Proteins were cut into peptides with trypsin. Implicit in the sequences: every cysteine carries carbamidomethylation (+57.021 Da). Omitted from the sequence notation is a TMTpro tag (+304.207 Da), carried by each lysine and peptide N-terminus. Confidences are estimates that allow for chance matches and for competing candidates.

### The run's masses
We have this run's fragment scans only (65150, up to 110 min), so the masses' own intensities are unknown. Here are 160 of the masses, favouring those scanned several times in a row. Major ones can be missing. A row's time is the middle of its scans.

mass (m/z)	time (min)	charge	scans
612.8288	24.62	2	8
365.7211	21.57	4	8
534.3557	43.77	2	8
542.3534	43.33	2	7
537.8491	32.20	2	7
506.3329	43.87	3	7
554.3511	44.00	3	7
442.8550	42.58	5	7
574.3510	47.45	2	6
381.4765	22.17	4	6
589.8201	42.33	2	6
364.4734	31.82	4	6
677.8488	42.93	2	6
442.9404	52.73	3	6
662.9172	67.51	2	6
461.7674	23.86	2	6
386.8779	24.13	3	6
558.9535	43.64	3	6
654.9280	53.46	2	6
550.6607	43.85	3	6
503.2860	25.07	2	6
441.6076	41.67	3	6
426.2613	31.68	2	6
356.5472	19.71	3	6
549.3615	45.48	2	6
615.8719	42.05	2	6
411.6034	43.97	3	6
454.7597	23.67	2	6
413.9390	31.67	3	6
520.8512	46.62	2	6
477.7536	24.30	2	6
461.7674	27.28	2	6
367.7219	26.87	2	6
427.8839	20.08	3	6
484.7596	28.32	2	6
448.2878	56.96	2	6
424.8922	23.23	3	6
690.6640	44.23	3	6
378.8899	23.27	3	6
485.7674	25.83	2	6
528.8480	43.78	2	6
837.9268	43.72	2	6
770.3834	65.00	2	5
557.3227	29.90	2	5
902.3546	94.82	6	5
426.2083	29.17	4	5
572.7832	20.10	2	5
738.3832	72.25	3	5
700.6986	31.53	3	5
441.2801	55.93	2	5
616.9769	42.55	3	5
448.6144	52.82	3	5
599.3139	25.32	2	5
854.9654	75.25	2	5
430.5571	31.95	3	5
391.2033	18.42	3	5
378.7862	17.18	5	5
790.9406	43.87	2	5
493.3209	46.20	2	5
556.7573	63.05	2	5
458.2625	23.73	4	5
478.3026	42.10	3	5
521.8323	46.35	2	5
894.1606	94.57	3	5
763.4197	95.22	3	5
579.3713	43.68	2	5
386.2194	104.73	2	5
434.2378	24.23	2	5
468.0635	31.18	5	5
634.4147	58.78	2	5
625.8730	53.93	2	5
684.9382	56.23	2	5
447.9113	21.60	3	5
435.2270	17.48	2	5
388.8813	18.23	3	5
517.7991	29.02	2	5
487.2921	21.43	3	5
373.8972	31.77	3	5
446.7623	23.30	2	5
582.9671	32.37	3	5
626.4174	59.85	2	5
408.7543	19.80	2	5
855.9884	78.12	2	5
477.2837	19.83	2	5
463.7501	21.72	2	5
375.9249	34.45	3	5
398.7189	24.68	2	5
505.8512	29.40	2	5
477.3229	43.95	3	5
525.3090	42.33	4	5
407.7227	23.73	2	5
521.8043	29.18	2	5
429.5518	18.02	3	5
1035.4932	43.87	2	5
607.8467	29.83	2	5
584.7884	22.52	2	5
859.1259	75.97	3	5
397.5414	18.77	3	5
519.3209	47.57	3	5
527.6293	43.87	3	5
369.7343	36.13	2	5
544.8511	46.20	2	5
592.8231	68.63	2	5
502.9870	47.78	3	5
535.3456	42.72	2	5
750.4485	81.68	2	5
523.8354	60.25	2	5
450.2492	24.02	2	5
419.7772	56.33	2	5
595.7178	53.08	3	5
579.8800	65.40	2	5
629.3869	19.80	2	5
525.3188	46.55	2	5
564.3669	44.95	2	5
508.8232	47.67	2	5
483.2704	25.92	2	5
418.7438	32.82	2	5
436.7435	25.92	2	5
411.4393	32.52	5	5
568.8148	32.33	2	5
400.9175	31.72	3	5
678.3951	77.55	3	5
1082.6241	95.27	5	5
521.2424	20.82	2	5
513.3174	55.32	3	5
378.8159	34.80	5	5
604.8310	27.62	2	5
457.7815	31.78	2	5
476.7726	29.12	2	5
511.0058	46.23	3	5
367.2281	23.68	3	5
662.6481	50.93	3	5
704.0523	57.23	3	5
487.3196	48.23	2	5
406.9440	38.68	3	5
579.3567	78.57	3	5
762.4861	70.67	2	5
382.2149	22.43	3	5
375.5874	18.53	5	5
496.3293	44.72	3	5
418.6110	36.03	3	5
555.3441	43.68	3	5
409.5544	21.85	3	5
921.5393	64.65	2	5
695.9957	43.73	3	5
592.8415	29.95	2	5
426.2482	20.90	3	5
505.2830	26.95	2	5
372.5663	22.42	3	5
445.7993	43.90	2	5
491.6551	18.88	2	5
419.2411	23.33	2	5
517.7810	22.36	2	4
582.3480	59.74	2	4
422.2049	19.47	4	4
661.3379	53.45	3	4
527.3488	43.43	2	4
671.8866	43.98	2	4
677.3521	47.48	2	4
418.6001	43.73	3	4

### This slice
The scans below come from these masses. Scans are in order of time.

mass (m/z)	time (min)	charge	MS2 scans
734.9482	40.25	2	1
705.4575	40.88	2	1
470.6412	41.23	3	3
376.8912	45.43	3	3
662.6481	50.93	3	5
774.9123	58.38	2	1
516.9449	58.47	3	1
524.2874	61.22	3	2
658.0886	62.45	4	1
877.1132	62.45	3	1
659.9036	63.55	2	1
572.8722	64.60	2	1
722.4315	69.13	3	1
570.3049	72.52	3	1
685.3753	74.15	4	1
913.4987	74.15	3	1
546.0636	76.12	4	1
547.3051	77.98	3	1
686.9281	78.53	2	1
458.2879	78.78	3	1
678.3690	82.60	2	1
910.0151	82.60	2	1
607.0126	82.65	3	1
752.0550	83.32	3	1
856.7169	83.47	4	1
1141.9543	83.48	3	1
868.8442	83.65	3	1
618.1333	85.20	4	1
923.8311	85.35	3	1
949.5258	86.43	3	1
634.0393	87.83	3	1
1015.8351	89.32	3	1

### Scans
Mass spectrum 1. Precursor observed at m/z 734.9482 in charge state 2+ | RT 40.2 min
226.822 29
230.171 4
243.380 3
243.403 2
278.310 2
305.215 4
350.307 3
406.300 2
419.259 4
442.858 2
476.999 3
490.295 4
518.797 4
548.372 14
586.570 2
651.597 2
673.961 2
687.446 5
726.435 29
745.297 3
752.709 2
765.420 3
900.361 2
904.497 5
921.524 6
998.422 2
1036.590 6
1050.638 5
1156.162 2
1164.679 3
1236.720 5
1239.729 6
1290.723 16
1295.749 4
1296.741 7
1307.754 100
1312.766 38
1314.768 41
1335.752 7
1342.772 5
Top candidate: NAFQRPK
Conf.: 95%
Peak assignments: [(305.215, "intact tag"), (419.259, "b1"), (490.295, "b2"), (548.372, "y2"), (687.446, "y3-NH3"), (726.435, "precursor-NH3++"), (765.420, "b4"), (904.497, "b5-NH3"), (921.524, "b5"), (1050.638, "y6")]

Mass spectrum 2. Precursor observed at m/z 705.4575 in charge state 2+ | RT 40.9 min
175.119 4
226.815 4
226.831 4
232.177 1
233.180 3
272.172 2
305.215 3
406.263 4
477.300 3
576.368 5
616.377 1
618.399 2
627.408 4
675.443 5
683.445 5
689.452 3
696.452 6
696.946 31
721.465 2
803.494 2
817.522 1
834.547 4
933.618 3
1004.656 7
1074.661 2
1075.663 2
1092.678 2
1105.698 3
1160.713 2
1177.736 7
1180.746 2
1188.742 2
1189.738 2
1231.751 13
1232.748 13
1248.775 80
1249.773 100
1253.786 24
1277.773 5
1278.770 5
Top candidate: TAVINKR
Conf.: 99%
Peak assignments: [(175.119, "y1"), (305.215, "intact tag"), (406.263, "b1"), (477.300, "b2"), (576.368, "b3"), (618.399, "b6++"), (689.452, "b4"), (696.452, "precursor-H2O++"), (696.946, "precursor-NH3++"), (721.465, "y3"), (803.494, "b5"), (817.522, "y4-NH3"), (834.547, "y4"), (933.618, "y5"), (1004.656, "y6")]

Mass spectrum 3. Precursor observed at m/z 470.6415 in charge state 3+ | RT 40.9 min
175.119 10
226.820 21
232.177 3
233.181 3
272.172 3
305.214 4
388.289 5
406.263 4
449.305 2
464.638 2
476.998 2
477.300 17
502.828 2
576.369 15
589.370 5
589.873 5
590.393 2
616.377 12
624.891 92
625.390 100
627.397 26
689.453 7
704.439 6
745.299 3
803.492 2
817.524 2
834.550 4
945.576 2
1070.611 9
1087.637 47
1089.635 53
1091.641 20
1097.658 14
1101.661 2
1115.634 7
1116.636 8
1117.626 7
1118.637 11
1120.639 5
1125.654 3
Same neutral mass as scan 2, at another charge and at about the same time. The peaks in common include scan 2's b1, b2, b3, b4, b5, y1 and y4.
Top candidate: TAVINKR
Conf.: 90%
Peak assignments: [(175.119, "y1"), (305.214, "intact tag"), (406.263, "b1"), (449.305, "a2"), (464.638, "precursor-H2O+++"), (477.300, "b2"), (502.828, "y6++"), (576.369, "b3"), (590.393, "y2-NH3"), (689.453, "b4"), (704.439, "y3-NH3"), (803.492, "b5"), (817.524, "y4-NH3"), (834.550, "y4")]

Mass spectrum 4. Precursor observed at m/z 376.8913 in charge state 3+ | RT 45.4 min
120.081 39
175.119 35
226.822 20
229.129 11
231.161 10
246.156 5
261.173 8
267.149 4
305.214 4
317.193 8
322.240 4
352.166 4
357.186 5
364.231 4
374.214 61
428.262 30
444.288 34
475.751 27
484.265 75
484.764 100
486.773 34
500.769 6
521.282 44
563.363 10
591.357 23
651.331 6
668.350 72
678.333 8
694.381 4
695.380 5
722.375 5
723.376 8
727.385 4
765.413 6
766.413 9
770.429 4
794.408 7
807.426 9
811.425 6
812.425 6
Top candidate: RFFGAAR
Conf.: 99%
Peak assignments: [(120.081, "immonium F"), (175.119, "y1"), (229.129, "y2-NH3"), (231.161, "b1++"), (246.156, "y2"), (305.214, "intact tag"), (317.193, "y3"), (352.166, "int. FFG"), (357.186, "y4-NH3"), (374.214, "y4"), (521.282, "y5"), (591.357, "b2-NH3"), (668.350, "y6")]

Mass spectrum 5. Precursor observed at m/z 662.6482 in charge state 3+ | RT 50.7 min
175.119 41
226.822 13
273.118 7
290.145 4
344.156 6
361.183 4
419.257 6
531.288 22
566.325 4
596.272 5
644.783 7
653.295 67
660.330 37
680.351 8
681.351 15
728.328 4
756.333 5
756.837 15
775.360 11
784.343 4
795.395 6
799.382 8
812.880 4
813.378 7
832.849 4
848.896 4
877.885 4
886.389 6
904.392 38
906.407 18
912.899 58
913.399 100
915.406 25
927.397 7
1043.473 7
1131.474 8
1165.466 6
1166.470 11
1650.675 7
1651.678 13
Top candidate: NFDNMREDEGLADR
Conf.: 99%
Peak assignments: [(175.119, "y1"), (273.118, "y2-NH3"), (290.145, "y2"), (344.156, "y3-NH3"), (361.183, "y3"), (419.257, "b1"), (531.288, "y5"), (566.325, "b2"), (596.272, "y10++"), (644.783, "y11-NH3++"), (653.295, "y11++"), (660.330, "y6"), (681.351, "b3"), (728.328, "b9++"), (756.837, "b10++"), (775.360, "y7"), (784.343, "y13++"), (795.395, "b4"), (813.378, "b11++"), (848.896, "b12++"), (886.389, "y8-H2O"), (904.392, "y8"), (906.407, "b13++"), (1043.473, "y9-NH3")]

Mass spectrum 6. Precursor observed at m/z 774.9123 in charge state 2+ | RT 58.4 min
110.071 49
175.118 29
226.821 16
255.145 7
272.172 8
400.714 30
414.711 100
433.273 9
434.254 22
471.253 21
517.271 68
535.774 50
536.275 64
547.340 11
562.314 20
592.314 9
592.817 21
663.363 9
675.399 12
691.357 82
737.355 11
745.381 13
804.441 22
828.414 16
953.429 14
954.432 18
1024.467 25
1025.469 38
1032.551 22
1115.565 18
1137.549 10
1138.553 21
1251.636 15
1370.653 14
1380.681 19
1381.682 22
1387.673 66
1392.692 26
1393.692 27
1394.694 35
Top candidate: EIQEIDLNDR
Conf.: 99%
Peak assignments: [(175.118, "y1"), (434.254, "b1"), (517.271, "y4"), (547.340, "b2"), (675.399, "b3"), (745.381, "y6"), (804.441, "b4"), (1032.551, "b6"), (1115.565, "y9")]
Probable second peptide in the scan: QEEHIELIASENYTSPR/3 at m/z 774.06, with y2 272.172, b2 562.314, b3 691.357, y6 737.355, b4 828.414, y8 953.429, y9 1024.467, y10 1137.549

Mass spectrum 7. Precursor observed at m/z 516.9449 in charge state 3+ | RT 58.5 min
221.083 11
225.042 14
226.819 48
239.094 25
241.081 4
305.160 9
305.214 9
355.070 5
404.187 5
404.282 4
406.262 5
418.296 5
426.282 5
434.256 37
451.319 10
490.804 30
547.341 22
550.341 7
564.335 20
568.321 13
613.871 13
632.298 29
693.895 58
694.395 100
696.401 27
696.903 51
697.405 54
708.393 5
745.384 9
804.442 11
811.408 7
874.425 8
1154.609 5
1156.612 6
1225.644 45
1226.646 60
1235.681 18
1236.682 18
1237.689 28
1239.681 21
Same neutral mass as scan 6, in a different charge state and at about the same time. The peaks in common include that scan's b1, b2, b4 and y6.
Top candidate: EIQEIDLNDR
Conf.: 90%
Peak assignments: [(305.214, "intact tag"), (404.187, "y3"), (406.262, "a1"), (434.256, "b1"), (547.341, "b2"), (632.298, "y5"), (745.384, "y6"), (804.442, "b4"), (874.425, "y7")]

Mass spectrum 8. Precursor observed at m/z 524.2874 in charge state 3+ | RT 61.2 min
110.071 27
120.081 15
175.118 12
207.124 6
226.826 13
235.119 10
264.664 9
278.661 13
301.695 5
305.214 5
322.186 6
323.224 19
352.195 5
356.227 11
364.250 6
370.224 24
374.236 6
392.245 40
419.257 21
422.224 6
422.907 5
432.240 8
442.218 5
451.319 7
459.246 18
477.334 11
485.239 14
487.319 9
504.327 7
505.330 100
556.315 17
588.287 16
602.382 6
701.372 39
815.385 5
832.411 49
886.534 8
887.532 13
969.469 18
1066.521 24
Top candidate: SIPHMLEHFR
Conf.: 99%
Peak assignments: [(110.071, "immonium H"), (120.081, "immonium F"), (175.118, "y1"), (207.124, "int. PH-CO"), (235.119, "int. PH"), (305.214, "intact tag"), (322.186, "y2"), (364.250, "a1"), (370.224, "b4++"), (392.245, "b1"), (442.218, "y3-NH3"), (459.246, "y3"), (477.334, "a2"), (485.239, "y7++"), (487.319, "b2-H2O"), (505.330, "b2"), (588.287, "y4"), (602.382, "b3"), (701.372, "y5"), (815.385, "y6-NH3"), (832.411, "y6"), (969.469, "y7"), (1066.521, "y8")]

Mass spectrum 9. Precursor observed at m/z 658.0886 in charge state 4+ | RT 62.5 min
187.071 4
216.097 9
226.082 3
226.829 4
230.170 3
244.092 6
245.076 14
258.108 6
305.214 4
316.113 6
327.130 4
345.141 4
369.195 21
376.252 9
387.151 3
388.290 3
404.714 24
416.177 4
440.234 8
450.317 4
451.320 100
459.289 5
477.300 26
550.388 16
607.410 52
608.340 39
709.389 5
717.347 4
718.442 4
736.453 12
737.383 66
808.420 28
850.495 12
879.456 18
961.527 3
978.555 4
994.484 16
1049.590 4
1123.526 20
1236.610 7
Top candidate: ATMEAADEINTEAQNEGVK
Conf.: 99%
Peak assignments: [(187.071, "int. AD"), (216.097, "int. NT"), (226.082, "int. NE-H2O"), (244.092, "int. NE"), (245.076, "int. DE"), (258.108, "int. AAD"), (305.214, "intact tag"), (316.113, "int. ADE"), (327.130, "int. NTE-H2O"), (345.141, "int. NTE"), (376.252, "b1"), (387.151, "int. EAAD"), (416.177, "int. NTEA"), (451.320, "y1"), (459.289, "b2-H2O"), (477.300, "b2"), (550.388, "y2"), (607.410, "y3"), (608.340, "b3"), (709.389, "a4"), (718.442, "y4-H2O"), (736.453, "y4"), (737.383, "b4"), (808.420, "b5"), (850.495, "y5"), (879.456, "b6"), (961.527, "y6-NH3"), (978.555, "y6"), (994.484, "b7"), (1049.590, "y7"), (1123.526, "b8"), (1236.610, "b9")]

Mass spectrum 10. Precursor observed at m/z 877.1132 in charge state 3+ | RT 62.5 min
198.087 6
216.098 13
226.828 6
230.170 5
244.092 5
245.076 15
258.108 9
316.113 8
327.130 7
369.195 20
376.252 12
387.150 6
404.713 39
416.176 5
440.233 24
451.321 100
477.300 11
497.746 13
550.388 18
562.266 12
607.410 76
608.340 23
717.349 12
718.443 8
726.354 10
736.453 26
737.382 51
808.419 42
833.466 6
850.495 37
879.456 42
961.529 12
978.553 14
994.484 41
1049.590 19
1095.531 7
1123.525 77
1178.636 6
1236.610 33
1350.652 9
Same neutral mass as scan 9, in a different charge state and at about the same time. The peaks in common include that scan's b9, y1, y2, y3, y4, y5, y6 and y7.
Top candidate: ATMEAADEINTEAQNEGVK
Conf.: 99%
Peak assignments: [(198.087, "int. NT-H2O"), (216.098, "int. NT"), (244.092, "int. NE"), (245.076, "int. DE"), (258.108, "int. AAD"), (316.113, "int. ADE"), (376.252, "b1"), (387.150, "int. EAAD"), (416.176, "int. NTEA"), (451.321, "y1"), (477.300, "b2"), (550.388, "y2"), (607.410, "y3"), (608.340, "b3"), (718.443, "y4-H2O"), (736.453, "y4"), (737.382, "b4"), (808.419, "b5"), (833.466, "y5-NH3"), (850.495, "y5"), (879.456, "b6"), (961.529, "y6-NH3"), (978.553, "y6"), (994.484, "b7"), (1049.590, "y7"), (1095.531, "a8"), (1123.525, "b8"), (1178.636, "y8"), (1236.610, "b9"), (1350.652, "b10")]

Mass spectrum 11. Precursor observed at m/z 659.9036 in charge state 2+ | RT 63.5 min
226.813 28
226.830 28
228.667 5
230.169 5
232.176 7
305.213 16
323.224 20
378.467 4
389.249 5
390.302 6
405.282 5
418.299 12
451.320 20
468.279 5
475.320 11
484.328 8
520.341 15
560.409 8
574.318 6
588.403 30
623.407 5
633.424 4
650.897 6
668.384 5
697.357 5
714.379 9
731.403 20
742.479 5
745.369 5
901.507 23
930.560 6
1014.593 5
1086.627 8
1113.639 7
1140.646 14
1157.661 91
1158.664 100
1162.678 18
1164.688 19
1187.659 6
Top candidate: LGLPGSTITR
Conf.: 75%
Next best: anything else, 25%
Peak assignments: [(305.213, "intact tag"), (389.249, "y3"), (390.302, "a1"), (418.299, "b1"), (475.320, "b2"), (560.409, "a3"), (588.403, "b3"), (650.897, "precursor-H2O++"), (714.379, "y7-NH3"), (731.403, "y7"), (742.479, "b5"), (901.507, "y9"), (930.560, "b7")]

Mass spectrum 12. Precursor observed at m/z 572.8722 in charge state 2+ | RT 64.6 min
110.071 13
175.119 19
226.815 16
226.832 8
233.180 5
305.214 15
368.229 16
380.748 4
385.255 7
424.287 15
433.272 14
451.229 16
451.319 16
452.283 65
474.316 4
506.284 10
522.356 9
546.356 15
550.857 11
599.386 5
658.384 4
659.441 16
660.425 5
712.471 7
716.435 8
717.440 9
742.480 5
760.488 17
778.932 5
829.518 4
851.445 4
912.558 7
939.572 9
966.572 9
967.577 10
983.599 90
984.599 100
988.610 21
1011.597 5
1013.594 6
Top candidate: QLLTPLR
Conf.: 95%
Peak assignments: [(175.119, "y1"), (305.214, "intact tag"), (368.229, "y3-NH3"), (385.255, "y3"), (433.272, "b1"), (546.356, "b2"), (599.386, "y5"), (659.441, "b3"), (712.471, "y6"), (742.480, "b4-H2O"), (760.488, "b4")]

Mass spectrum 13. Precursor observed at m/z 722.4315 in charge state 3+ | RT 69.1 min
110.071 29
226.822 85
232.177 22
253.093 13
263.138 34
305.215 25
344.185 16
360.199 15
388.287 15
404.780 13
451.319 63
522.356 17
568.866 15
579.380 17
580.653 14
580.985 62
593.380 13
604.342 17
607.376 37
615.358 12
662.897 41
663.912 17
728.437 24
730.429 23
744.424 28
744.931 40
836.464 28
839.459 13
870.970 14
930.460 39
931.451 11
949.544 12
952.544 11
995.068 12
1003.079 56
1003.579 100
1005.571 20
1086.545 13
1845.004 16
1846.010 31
Top candidate: AKLYELEMQK
Conf.: 99%
Peak assignments: [(305.215, "intact tag"), (404.780, "b2++"), (451.319, "y1"), (579.380, "y2"), (607.376, "b5++"), (663.912, "b6++"), (728.437, "b7++"), (839.459, "y4"), (952.544, "y5")]

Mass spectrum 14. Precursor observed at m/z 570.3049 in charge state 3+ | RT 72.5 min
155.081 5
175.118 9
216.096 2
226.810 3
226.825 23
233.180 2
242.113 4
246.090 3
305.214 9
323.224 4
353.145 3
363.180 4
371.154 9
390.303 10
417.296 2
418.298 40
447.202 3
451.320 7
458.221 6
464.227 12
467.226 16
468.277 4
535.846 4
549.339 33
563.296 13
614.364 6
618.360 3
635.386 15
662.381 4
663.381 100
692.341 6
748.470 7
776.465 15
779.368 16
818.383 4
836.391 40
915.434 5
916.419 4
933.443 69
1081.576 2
Top candidate: IMNIPGSEVTGMR
Conf.: 99%
Peak assignments: [(155.081, "int. PG"), (175.118, "y1"), (242.113, "int. PGS"), (246.090, "int. MN"), (305.214, "intact tag"), (363.180, "y3"), (371.154, "int. PGSE"), (390.303, "a1"), (418.298, "b1"), (447.202, "y4-NH3"), (458.221, "y9-H2O++"), (464.227, "y4"), (467.226, "y9++"), (549.339, "b2"), (563.296, "y5"), (635.386, "a3"), (663.381, "b3"), (692.341, "y6"), (748.470, "a4"), (776.465, "b4"), (779.368, "y7"), (818.383, "y8-H2O"), (836.391, "y8"), (915.434, "y9-H2O"), (916.419, "y9-NH3"), (933.443, "y9")]

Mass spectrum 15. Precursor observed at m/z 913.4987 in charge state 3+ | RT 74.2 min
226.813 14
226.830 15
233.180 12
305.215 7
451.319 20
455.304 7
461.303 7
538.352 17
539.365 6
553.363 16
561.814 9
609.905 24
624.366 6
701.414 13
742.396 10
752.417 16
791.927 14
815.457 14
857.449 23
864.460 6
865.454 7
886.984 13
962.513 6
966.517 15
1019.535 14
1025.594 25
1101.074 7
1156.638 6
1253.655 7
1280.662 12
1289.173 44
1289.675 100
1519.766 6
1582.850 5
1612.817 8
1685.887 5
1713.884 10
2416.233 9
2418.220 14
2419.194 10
Top candidate: GVYQVDRYPTVMPLNYSK
Conf.: 99%
Peak assignments: [(305.215, "intact tag"), (451.319, "y1"), (461.303, "b2"), (538.352, "y2"), (561.814, "b7++"), (624.366, "b3"), (701.414, "y3"), (742.396, "b10++"), (752.417, "b4"), (791.927, "b11++"), (815.457, "y4"), (857.449, "b12++"), (886.984, "y12++"), (962.513, "b14++"), (966.517, "b6"), (1019.535, "b15++"), (1025.594, "y6"), (1101.074, "b16++"), (1156.638, "y7"), (1582.850, "b11"), (1685.887, "a12"), (1713.884, "b12")]

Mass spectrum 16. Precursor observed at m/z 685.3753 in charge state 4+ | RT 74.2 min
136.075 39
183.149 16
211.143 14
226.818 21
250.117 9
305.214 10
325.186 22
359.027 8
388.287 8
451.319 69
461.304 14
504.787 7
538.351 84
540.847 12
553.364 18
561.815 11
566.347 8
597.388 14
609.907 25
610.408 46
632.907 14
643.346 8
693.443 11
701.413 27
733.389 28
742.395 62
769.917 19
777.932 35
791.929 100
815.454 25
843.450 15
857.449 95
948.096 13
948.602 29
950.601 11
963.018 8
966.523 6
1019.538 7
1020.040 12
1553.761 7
The same neutral mass as scan 15, at another charge and at about the same time. Shared peaks include scan 15's b10++, b11++, b12++, b15++, y1, y2, y3 and y4.
Top candidate: GVYQVDRYPTVMPLNYSK
Conf.: 99%
Peak assignments: [(136.075, "immonium Y"), (183.149, "int. PL-CO"), (211.143, "int. PL"), (305.214, "intact tag"), (325.186, "int. PLN"), (451.319, "y1"), (461.304, "b2"), (504.787, "y6-NH3++"), (538.351, "y2"), (561.815, "b7++"), (643.346, "b8++"), (701.413, "y3"), (733.389, "b10-H2O++"), (742.395, "b10++"), (791.929, "b11++"), (815.454, "y4"), (857.449, "b12++"), (966.523, "b6"), (1019.538, "b15++"), (1020.040, "b15++ isotope")]

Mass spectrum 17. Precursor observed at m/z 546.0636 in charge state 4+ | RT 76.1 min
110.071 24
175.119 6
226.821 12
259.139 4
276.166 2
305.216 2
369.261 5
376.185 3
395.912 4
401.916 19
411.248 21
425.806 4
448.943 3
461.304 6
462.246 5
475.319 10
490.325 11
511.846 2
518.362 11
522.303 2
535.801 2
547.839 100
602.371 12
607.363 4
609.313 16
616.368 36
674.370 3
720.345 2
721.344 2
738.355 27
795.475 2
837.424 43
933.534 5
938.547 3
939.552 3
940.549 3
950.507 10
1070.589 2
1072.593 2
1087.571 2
Top candidate: KLEDHIVEFWTR
Conf.: 99%
Peak assignments: [(110.071, "immonium H"), (175.119, "y1"), (259.139, "y2-NH3"), (276.166, "y2"), (305.216, "intact tag"), (369.261, "b1++"), (376.185, "int. VEF"), (411.248, "b5+++"), (425.806, "b2++"), (448.943, "b6+++"), (462.246, "y3"), (490.325, "b3++"), (547.839, "b4++"), (607.363, "b5-H2O++"), (609.313, "y4"), (616.368, "b5++"), (720.345, "y5-H2O"), (738.355, "y5"), (837.424, "y6"), (950.507, "y7"), (1087.571, "y8")]

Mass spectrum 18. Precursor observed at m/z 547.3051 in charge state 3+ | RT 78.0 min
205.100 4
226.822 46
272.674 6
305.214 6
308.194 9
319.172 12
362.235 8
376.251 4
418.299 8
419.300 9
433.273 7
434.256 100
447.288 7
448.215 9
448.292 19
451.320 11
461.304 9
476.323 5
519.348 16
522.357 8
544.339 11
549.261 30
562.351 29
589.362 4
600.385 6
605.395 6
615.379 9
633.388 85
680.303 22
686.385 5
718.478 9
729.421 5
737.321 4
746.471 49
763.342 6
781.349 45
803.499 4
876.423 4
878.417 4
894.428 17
Top candidate: GVTAIITMTESGR
Conf.: 99%
Peak assignments: [(305.214, "intact tag"), (319.172, "y3"), (362.235, "b1"), (448.215, "y4"), (461.304, "b2"), (544.339, "b3-H2O"), (549.261, "y5"), (562.351, "b3"), (605.395, "a4"), (615.379, "b4-H2O"), (633.388, "b4"), (680.303, "y6"), (718.478, "a5"), (746.471, "b5"), (763.342, "y7-H2O"), (781.349, "y7"), (876.423, "y8-H2O"), (894.428, "y8")]

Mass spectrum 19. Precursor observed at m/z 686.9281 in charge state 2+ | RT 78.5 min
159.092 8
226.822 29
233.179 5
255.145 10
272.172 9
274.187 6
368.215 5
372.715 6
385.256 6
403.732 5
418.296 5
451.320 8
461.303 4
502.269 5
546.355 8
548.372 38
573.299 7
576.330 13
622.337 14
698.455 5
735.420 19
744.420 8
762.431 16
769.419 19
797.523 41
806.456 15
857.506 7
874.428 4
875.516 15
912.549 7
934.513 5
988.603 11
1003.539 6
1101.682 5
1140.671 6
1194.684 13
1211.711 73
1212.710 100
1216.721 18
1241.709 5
Top candidate: GVDVSIILPR
Conf.: 99%
Peak assignments: [(255.145, "y2-NH3"), (272.172, "y2"), (385.256, "y3"), (461.303, "b2"), (576.330, "b3"), (698.455, "y6"), (744.420, "b5-H2O"), (762.431, "b5"), (797.523, "y7"), (857.506, "b6-H2O"), (875.516, "b6"), (912.549, "y8"), (988.603, "b7"), (1101.682, "b8")]

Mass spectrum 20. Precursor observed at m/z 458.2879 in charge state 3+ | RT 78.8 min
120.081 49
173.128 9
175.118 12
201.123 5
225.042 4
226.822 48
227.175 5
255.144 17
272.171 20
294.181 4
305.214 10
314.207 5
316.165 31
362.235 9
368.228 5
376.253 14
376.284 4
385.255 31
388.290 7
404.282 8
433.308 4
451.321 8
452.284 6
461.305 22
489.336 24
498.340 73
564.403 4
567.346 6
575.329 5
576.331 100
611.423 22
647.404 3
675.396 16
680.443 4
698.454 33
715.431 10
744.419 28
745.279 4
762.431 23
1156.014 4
Same neutral mass as scan 19, at another charge and at about the same time. Recurring here: scan 19's b2, b3, b5, y2, y3 and y6.
Top candidate: GVDVSIILPR
Conf.: 99%
Peak assignments: [(173.128, "int. SI-CO"), (175.118, "y1"), (201.123, "int. SI"), (227.175, "int. II"), (255.144, "y2-NH3"), (272.171, "y2"), (305.214, "intact tag"), (314.207, "int. SII"), (362.235, "b1"), (368.228, "y3-NH3"), (385.255, "y3"), (433.308, "a2"), (452.284, "precursor-H2O+++"), (461.305, "b2"), (498.340, "y4"), (576.331, "b3"), (611.423, "y5"), (647.404, "a4"), (675.396, "b4"), (680.443, "y6-H2O"), (698.454, "y6"), (744.419, "b5-H2O"), (762.431, "b5")]

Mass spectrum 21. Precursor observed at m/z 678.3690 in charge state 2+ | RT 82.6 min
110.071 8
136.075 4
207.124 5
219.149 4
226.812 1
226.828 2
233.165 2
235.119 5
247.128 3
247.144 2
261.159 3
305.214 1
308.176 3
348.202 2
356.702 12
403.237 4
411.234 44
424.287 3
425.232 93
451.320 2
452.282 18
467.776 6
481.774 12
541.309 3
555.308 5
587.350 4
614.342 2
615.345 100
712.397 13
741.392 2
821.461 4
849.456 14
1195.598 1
Top candidate: FYPHIFVE
Conf.: 99%
Peak assignments: [(110.071, "immonium H"), (136.075, "immonium Y"), (207.124, "int. PH-CO"), (219.149, "int. FV-CO"), (233.165, "int. IF-CO"), (235.119, "int. PH"), (247.128, "y2"), (247.144, "int. FV"), (261.159, "int. IF"), (305.214, "intact tag"), (348.202, "int. PHI"), (424.287, "a1"), (425.232, "b4++"), (452.282, "b1"), (481.774, "b5++"), (555.308, "b6++"), (587.350, "a2"), (615.345, "b2"), (712.397, "b3"), (741.392, "y6"), (821.461, "a4"), (849.456, "b4")]

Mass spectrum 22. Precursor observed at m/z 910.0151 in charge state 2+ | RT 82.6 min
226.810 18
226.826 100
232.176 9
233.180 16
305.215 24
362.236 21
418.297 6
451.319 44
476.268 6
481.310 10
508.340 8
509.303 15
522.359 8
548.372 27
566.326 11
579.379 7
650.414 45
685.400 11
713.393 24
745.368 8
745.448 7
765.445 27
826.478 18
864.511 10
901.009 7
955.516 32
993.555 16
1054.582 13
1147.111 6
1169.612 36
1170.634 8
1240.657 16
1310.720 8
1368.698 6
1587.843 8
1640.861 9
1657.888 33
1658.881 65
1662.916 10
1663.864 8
Top candidate: GFGFLEVDAQK
Conf.: 99%
Peak assignments: [(305.215, "intact tag"), (362.236, "b1"), (451.319, "y1"), (481.310, "a2"), (509.303, "b2"), (566.326, "b3"), (579.379, "y2"), (650.414, "y3"), (685.400, "a4"), (713.393, "b4"), (765.445, "y4"), (826.478, "b5"), (864.511, "y5"), (901.009, "precursor-H2O++"), (955.516, "b6"), (993.555, "y6"), (1054.582, "b7"), (1169.612, "b8"), (1240.657, "b9"), (1310.720, "y9"), (1368.698, "b10")]

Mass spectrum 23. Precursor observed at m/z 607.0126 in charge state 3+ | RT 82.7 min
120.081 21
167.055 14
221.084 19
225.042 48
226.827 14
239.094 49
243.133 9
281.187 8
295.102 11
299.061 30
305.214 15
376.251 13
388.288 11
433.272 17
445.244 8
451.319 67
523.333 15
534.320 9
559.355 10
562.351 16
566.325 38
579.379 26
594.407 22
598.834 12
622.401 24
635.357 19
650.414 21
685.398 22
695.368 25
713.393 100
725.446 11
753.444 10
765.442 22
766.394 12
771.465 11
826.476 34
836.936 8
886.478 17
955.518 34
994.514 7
Same neutral mass as scan 22, at another charge and at about the same time. The peaks in common include that scan's b3, b4, b5, b6, y1, y2, y3 and y4.
Top candidate: GFGFLEVDAQK
Conf.: 99%
Peak assignments: [(120.081, "immonium F"), (243.133, "int. LE"), (305.214, "intact tag"), (451.319, "y1"), (562.351, "y2-NH3"), (566.325, "b3"), (579.379, "y2"), (650.414, "y3"), (685.398, "a4"), (713.393, "b4"), (765.442, "y4"), (826.476, "b5"), (955.518, "b6")]

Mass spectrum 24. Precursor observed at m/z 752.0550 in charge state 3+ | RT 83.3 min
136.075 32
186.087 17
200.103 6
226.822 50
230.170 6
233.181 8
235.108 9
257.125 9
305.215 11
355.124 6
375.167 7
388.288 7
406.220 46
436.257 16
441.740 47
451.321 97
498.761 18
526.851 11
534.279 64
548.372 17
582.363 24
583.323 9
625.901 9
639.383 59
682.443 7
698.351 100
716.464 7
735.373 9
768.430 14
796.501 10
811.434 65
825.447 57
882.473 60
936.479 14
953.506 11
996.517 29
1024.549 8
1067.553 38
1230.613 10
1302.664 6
Top candidate: MFDLANAYAQGEGMK
Conf.: 99%
Peak assignments: [(136.075, "immonium Y"), (186.087, "int. AN"), (200.103, "int. AQ"), (235.108, "int. AY"), (257.125, "int. ANA"), (305.215, "intact tag"), (436.257, "b1"), (451.321, "y1"), (582.363, "y2"), (583.323, "b2"), (639.383, "y3"), (698.351, "b3"), (768.430, "y4"), (811.434, "b4"), (825.447, "y5"), (882.473, "b5"), (936.479, "y6-NH3"), (953.506, "y6"), (996.517, "b6"), (1024.549, "y7"), (1067.553, "b7"), (1230.613, "b8")]

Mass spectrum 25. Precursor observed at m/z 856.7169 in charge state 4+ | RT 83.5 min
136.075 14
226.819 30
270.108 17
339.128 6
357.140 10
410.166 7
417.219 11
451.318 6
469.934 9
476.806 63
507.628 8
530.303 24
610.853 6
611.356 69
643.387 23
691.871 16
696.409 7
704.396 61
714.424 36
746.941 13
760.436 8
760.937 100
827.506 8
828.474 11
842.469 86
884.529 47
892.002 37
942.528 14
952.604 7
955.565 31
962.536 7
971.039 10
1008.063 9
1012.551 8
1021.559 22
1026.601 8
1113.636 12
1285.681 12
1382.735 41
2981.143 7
Top candidate: SGAKPGDWIYVTGTPGDSAAGLAILQNR
Conf.: 99%
Peak assignments: [(136.075, "immonium Y"), (270.108, "int. PGD"), (357.140, "int. PGDS"), (417.219, "y3"), (476.806, "b4++"), (530.303, "y4"), (611.356, "b7++"), (643.387, "y5"), (691.871, "y14++"), (704.396, "b8++"), (714.424, "y6"), (760.937, "b9++"), (827.506, "y7"), (842.469, "b10++"), (884.529, "y8"), (892.002, "b11++"), (942.528, "b12++"), (952.604, "b4"), (955.565, "y9"), (971.039, "b13++"), (1012.551, "b14-H2O++"), (1021.559, "b14++"), (1026.601, "y10"), (1113.636, "y11"), (1285.681, "y13"), (1382.735, "y14")]

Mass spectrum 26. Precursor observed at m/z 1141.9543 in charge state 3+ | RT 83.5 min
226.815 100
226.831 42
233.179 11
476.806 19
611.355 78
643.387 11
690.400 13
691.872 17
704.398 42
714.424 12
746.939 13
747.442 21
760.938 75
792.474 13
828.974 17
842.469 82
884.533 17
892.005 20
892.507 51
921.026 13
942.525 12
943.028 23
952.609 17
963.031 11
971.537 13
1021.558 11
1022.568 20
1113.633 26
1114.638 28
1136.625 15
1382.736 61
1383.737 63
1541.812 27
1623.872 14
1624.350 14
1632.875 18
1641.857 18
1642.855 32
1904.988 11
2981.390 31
The same neutral mass as scan 25, in a different charge state and at about the same time. Shared peaks include that scan's b12++, b14++, y5, y6, y8, y11, y14 and y14++.
Top candidate: SGAKPGDWIYVTGTPGDSAAGLAILQNR
Conf.: 90%
Peak assignments: [(476.806, "b4++"), (611.355, "b7++"), (643.387, "y5"), (691.872, "y14++"), (704.398, "b8++"), (714.424, "y6"), (760.938, "b9++"), (842.469, "b10++"), (884.533, "y8"), (892.005, "b11++"), (942.525, "b12++"), (943.028, "b12++ isotope"), (952.609, "b4"), (1021.558, "b14++"), (1113.633, "y11"), (1114.638, "y11 isotope"), (1382.736, "y14"), (1383.737, "y14 isotope"), (1641.857, "y17"), (1642.855, "y17 isotope")]

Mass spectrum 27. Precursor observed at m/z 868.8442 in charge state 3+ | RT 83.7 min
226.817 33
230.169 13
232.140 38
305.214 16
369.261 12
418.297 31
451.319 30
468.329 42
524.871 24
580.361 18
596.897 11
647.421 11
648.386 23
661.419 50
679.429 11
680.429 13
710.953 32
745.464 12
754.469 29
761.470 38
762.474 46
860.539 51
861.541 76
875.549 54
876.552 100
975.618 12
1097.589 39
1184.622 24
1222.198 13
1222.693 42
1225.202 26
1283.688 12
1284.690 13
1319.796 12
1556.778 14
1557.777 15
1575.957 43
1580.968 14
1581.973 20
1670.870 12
Top candidate: KVVLGSEVSPIANIIEDGR
Conf.: 90%
Peak assignments: [(232.140, "y2"), (305.214, "intact tag"), (369.261, "b1++"), (468.329, "b3++"), (524.871, "b4++"), (596.897, "b6++"), (661.419, "b7++"), (710.953, "b8++"), (745.464, "b9-H2O++"), (754.469, "b9++"), (1097.589, "y10"), (1184.622, "y11"), (1283.688, "y12"), (1284.690, "y12 isotope"), (1556.778, "y15"), (1557.777, "y15 isotope")]
Probable second peptide in the scan: LTELVPVVEK/2 at m/z 868.05, with y1 451.319, y2 580.361, b3 648.386, y3 679.429, b4 761.470, b5 860.539, y5 875.549

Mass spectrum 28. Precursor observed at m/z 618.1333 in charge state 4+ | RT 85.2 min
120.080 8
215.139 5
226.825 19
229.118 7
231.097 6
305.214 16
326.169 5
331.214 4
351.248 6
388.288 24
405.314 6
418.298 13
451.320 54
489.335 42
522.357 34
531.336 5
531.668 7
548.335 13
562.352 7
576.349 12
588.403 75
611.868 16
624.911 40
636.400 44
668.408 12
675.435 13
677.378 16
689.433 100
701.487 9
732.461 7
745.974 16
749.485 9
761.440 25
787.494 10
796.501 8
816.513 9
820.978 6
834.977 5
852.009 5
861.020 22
Top candidate: LAVIDKEITELNAK
Conf.: 99%
Peak assignments: [(215.139, "int. IT"), (229.118, "int. ID"), (231.097, "int. TE"), (305.214, "intact tag"), (418.298, "b1"), (451.320, "y1"), (489.335, "b2"), (522.357, "y2"), (548.335, "int. DK"), (562.352, "int. KE"), (588.403, "b3"), (624.911, "b6++"), (636.400, "y3"), (675.435, "int. KEI"), (677.378, "int. DKE"), (689.433, "b7++"), (701.487, "b4"), (732.461, "y4-NH3"), (745.974, "b8++"), (749.485, "y4"), (787.494, "b9-H2O++"), (796.501, "b9++"), (816.513, "b5"), (852.009, "b10-H2O++"), (861.020, "b10++")]

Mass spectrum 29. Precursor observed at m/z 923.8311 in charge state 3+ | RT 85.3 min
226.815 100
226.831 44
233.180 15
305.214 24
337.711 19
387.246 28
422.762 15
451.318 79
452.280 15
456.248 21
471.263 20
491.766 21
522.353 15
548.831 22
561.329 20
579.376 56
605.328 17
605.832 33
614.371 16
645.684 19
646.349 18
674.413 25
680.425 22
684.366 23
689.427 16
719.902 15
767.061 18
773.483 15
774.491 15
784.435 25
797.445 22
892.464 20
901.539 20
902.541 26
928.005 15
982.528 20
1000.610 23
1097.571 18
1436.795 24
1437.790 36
Top candidate: GPD[-18.0106]GALGGANLGTSDLLYMTGAK
Conf.: 35%
Next best: anything else, 65%
Peak assignments: [(305.214, "intact tag"), (451.318, "y1"), (522.353, "y2"), (579.376, "y3"), (680.425, "y4"), (684.366, "b5"), (797.445, "b6"), (982.528, "b9")]

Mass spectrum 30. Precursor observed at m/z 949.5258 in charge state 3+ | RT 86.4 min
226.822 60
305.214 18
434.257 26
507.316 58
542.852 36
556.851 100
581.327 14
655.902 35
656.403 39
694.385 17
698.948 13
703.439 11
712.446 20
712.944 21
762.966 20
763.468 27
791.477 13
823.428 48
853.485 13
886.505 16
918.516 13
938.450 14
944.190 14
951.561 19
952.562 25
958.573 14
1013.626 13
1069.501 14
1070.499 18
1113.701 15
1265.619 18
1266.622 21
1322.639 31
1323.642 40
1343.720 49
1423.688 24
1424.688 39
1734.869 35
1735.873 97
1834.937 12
Top candidate: EFKVPTLTGPVMDEVGYLSR
Conf.: 99%
Peak assignments: [(305.214, "intact tag"), (434.257, "b1"), (507.316, "b3++"), (556.851, "b4++"), (581.327, "b2"), (655.902, "b6++"), (656.403, "b6++ isotope"), (694.385, "y6"), (703.439, "b7-H2O++"), (712.446, "b7++"), (712.944, "b7++ isotope"), (762.966, "b8++"), (763.468, "b8++ isotope"), (791.477, "b9++"), (823.428, "y7"), (938.450, "y8"), (1013.626, "b3"), (1069.501, "y9"), (1070.499, "y9 isotope"), (1265.619, "y11"), (1266.622, "y11 isotope"), (1322.639, "y12"), (1323.642, "y12 isotope"), (1423.688, "y13"), (1424.688, "y13 isotope"), (1734.869, "y16")]

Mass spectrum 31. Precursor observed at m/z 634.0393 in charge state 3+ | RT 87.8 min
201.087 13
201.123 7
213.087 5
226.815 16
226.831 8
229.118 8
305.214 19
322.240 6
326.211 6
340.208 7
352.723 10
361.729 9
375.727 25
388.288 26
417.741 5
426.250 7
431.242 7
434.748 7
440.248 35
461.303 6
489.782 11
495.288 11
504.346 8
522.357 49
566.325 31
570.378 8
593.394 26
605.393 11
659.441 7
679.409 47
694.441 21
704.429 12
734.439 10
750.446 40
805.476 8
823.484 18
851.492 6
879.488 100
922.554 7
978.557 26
Top candidate: W[+3.9949]ALAEVVETAKA
Conf.: 90%
Peak assignments: [(201.087, "int. AE"), (201.123, "int. EV-CO"), (229.118, "int. EV"), (305.214, "intact tag"), (495.288, "b1"), (504.346, "y2-H2O"), (522.357, "y2"), (566.325, "b2"), (593.394, "y3"), (605.393, "int. TAK"), (679.409, "b3"), (694.441, "y4"), (734.439, "int. ETAK"), (750.446, "b4"), (805.476, "y5-H2O"), (823.484, "y5"), (851.492, "a5"), (879.488, "b5"), (922.554, "y6"), (978.557, "b6")]

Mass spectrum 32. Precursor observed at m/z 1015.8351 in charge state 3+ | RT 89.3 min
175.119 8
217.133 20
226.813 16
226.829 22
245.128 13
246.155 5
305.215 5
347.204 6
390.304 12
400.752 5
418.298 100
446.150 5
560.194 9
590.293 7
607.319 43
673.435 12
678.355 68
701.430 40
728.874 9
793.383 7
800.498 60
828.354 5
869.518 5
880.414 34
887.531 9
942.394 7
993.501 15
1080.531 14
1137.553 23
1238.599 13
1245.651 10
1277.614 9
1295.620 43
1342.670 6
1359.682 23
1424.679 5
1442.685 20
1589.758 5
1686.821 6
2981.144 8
Top candidate: LPWVSQDDNPFFGTGSISDAPYTAR
Conf.: 99%
Peak assignments: [(175.119, "y1"), (217.133, "int. PF-CO"), (245.128, "int. PF"), (246.155, "y2"), (305.215, "intact tag"), (347.204, "y3"), (390.304, "a1"), (418.298, "b1"), (446.150, "int. SQDD"), (590.293, "y5-NH3"), (607.319, "y5"), (673.435, "a3"), (678.355, "y6"), (701.430, "b3"), (793.383, "y7"), (800.498, "b4"), (869.518, "b5-H2O"), (880.414, "y8"), (887.531, "b5"), (993.501, "y9"), (1080.531, "y10"), (1137.553, "y11"), (1238.599, "y12"), (1245.651, "b8"), (1277.614, "y13-H2O"), (1295.620, "y13"), (1342.670, "b9-NH3"), (1359.682, "b9"), (1424.679, "y14-H2O"), (1442.685, "y14"), (1589.758, "y15"), (1686.821, "y16")]

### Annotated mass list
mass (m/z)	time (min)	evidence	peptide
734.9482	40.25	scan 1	NAFQRPK
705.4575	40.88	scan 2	TAVINKR
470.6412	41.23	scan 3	TAVINKR
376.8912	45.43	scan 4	RFFGAAR
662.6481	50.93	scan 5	NFDNMREDEGLADR
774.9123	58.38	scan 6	EIQEIDLNDR
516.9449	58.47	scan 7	EIQEIDLNDR
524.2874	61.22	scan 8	SIPHMLEHFR
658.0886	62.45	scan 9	ATMEAADEINTEAQNEGVK
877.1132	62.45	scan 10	ATMEAADEINTEAQNEGVK
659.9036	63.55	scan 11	LGLPGSTITR (uncertain)
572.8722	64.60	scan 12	QLLTPLR
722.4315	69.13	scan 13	AKLYELEMQK
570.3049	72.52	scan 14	IMNIPGSEVTGMR
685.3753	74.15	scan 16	GVYQVDRYPTVMPLNYSK
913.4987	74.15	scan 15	GVYQVDRYPTVMPLNYSK
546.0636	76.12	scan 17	KLEDHIVEFWTR
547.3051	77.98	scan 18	GVTAIITMTESGR
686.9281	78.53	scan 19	GVDVSIILPR
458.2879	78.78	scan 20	GVDVSIILPR
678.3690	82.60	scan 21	FYPHIFVE
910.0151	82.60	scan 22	GFGFLEVDAQK
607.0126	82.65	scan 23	GFGFLEVDAQK
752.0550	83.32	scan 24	MFDLANAYAQGEGMK
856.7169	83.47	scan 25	SGAKPGDWIYVTGTPGDSAAGLAILQNR
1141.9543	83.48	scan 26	SGAKPGDWIYVTGTPGDSAAGLAILQNR
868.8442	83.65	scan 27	KVVLGSEVSPIANIIEDGR
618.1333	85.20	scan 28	LAVIDKEITELNAK
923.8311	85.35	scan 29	GPD[-18.0106]GALGGANLGTSDLLYMTGAK (only a guess)
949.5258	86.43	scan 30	EFKVPTLTGPVMDEVGYLSR
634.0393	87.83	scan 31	W[+3.9949]ALAEVVETAKA
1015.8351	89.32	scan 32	LPWVSQDDNPFFGTGSISDAPYTAR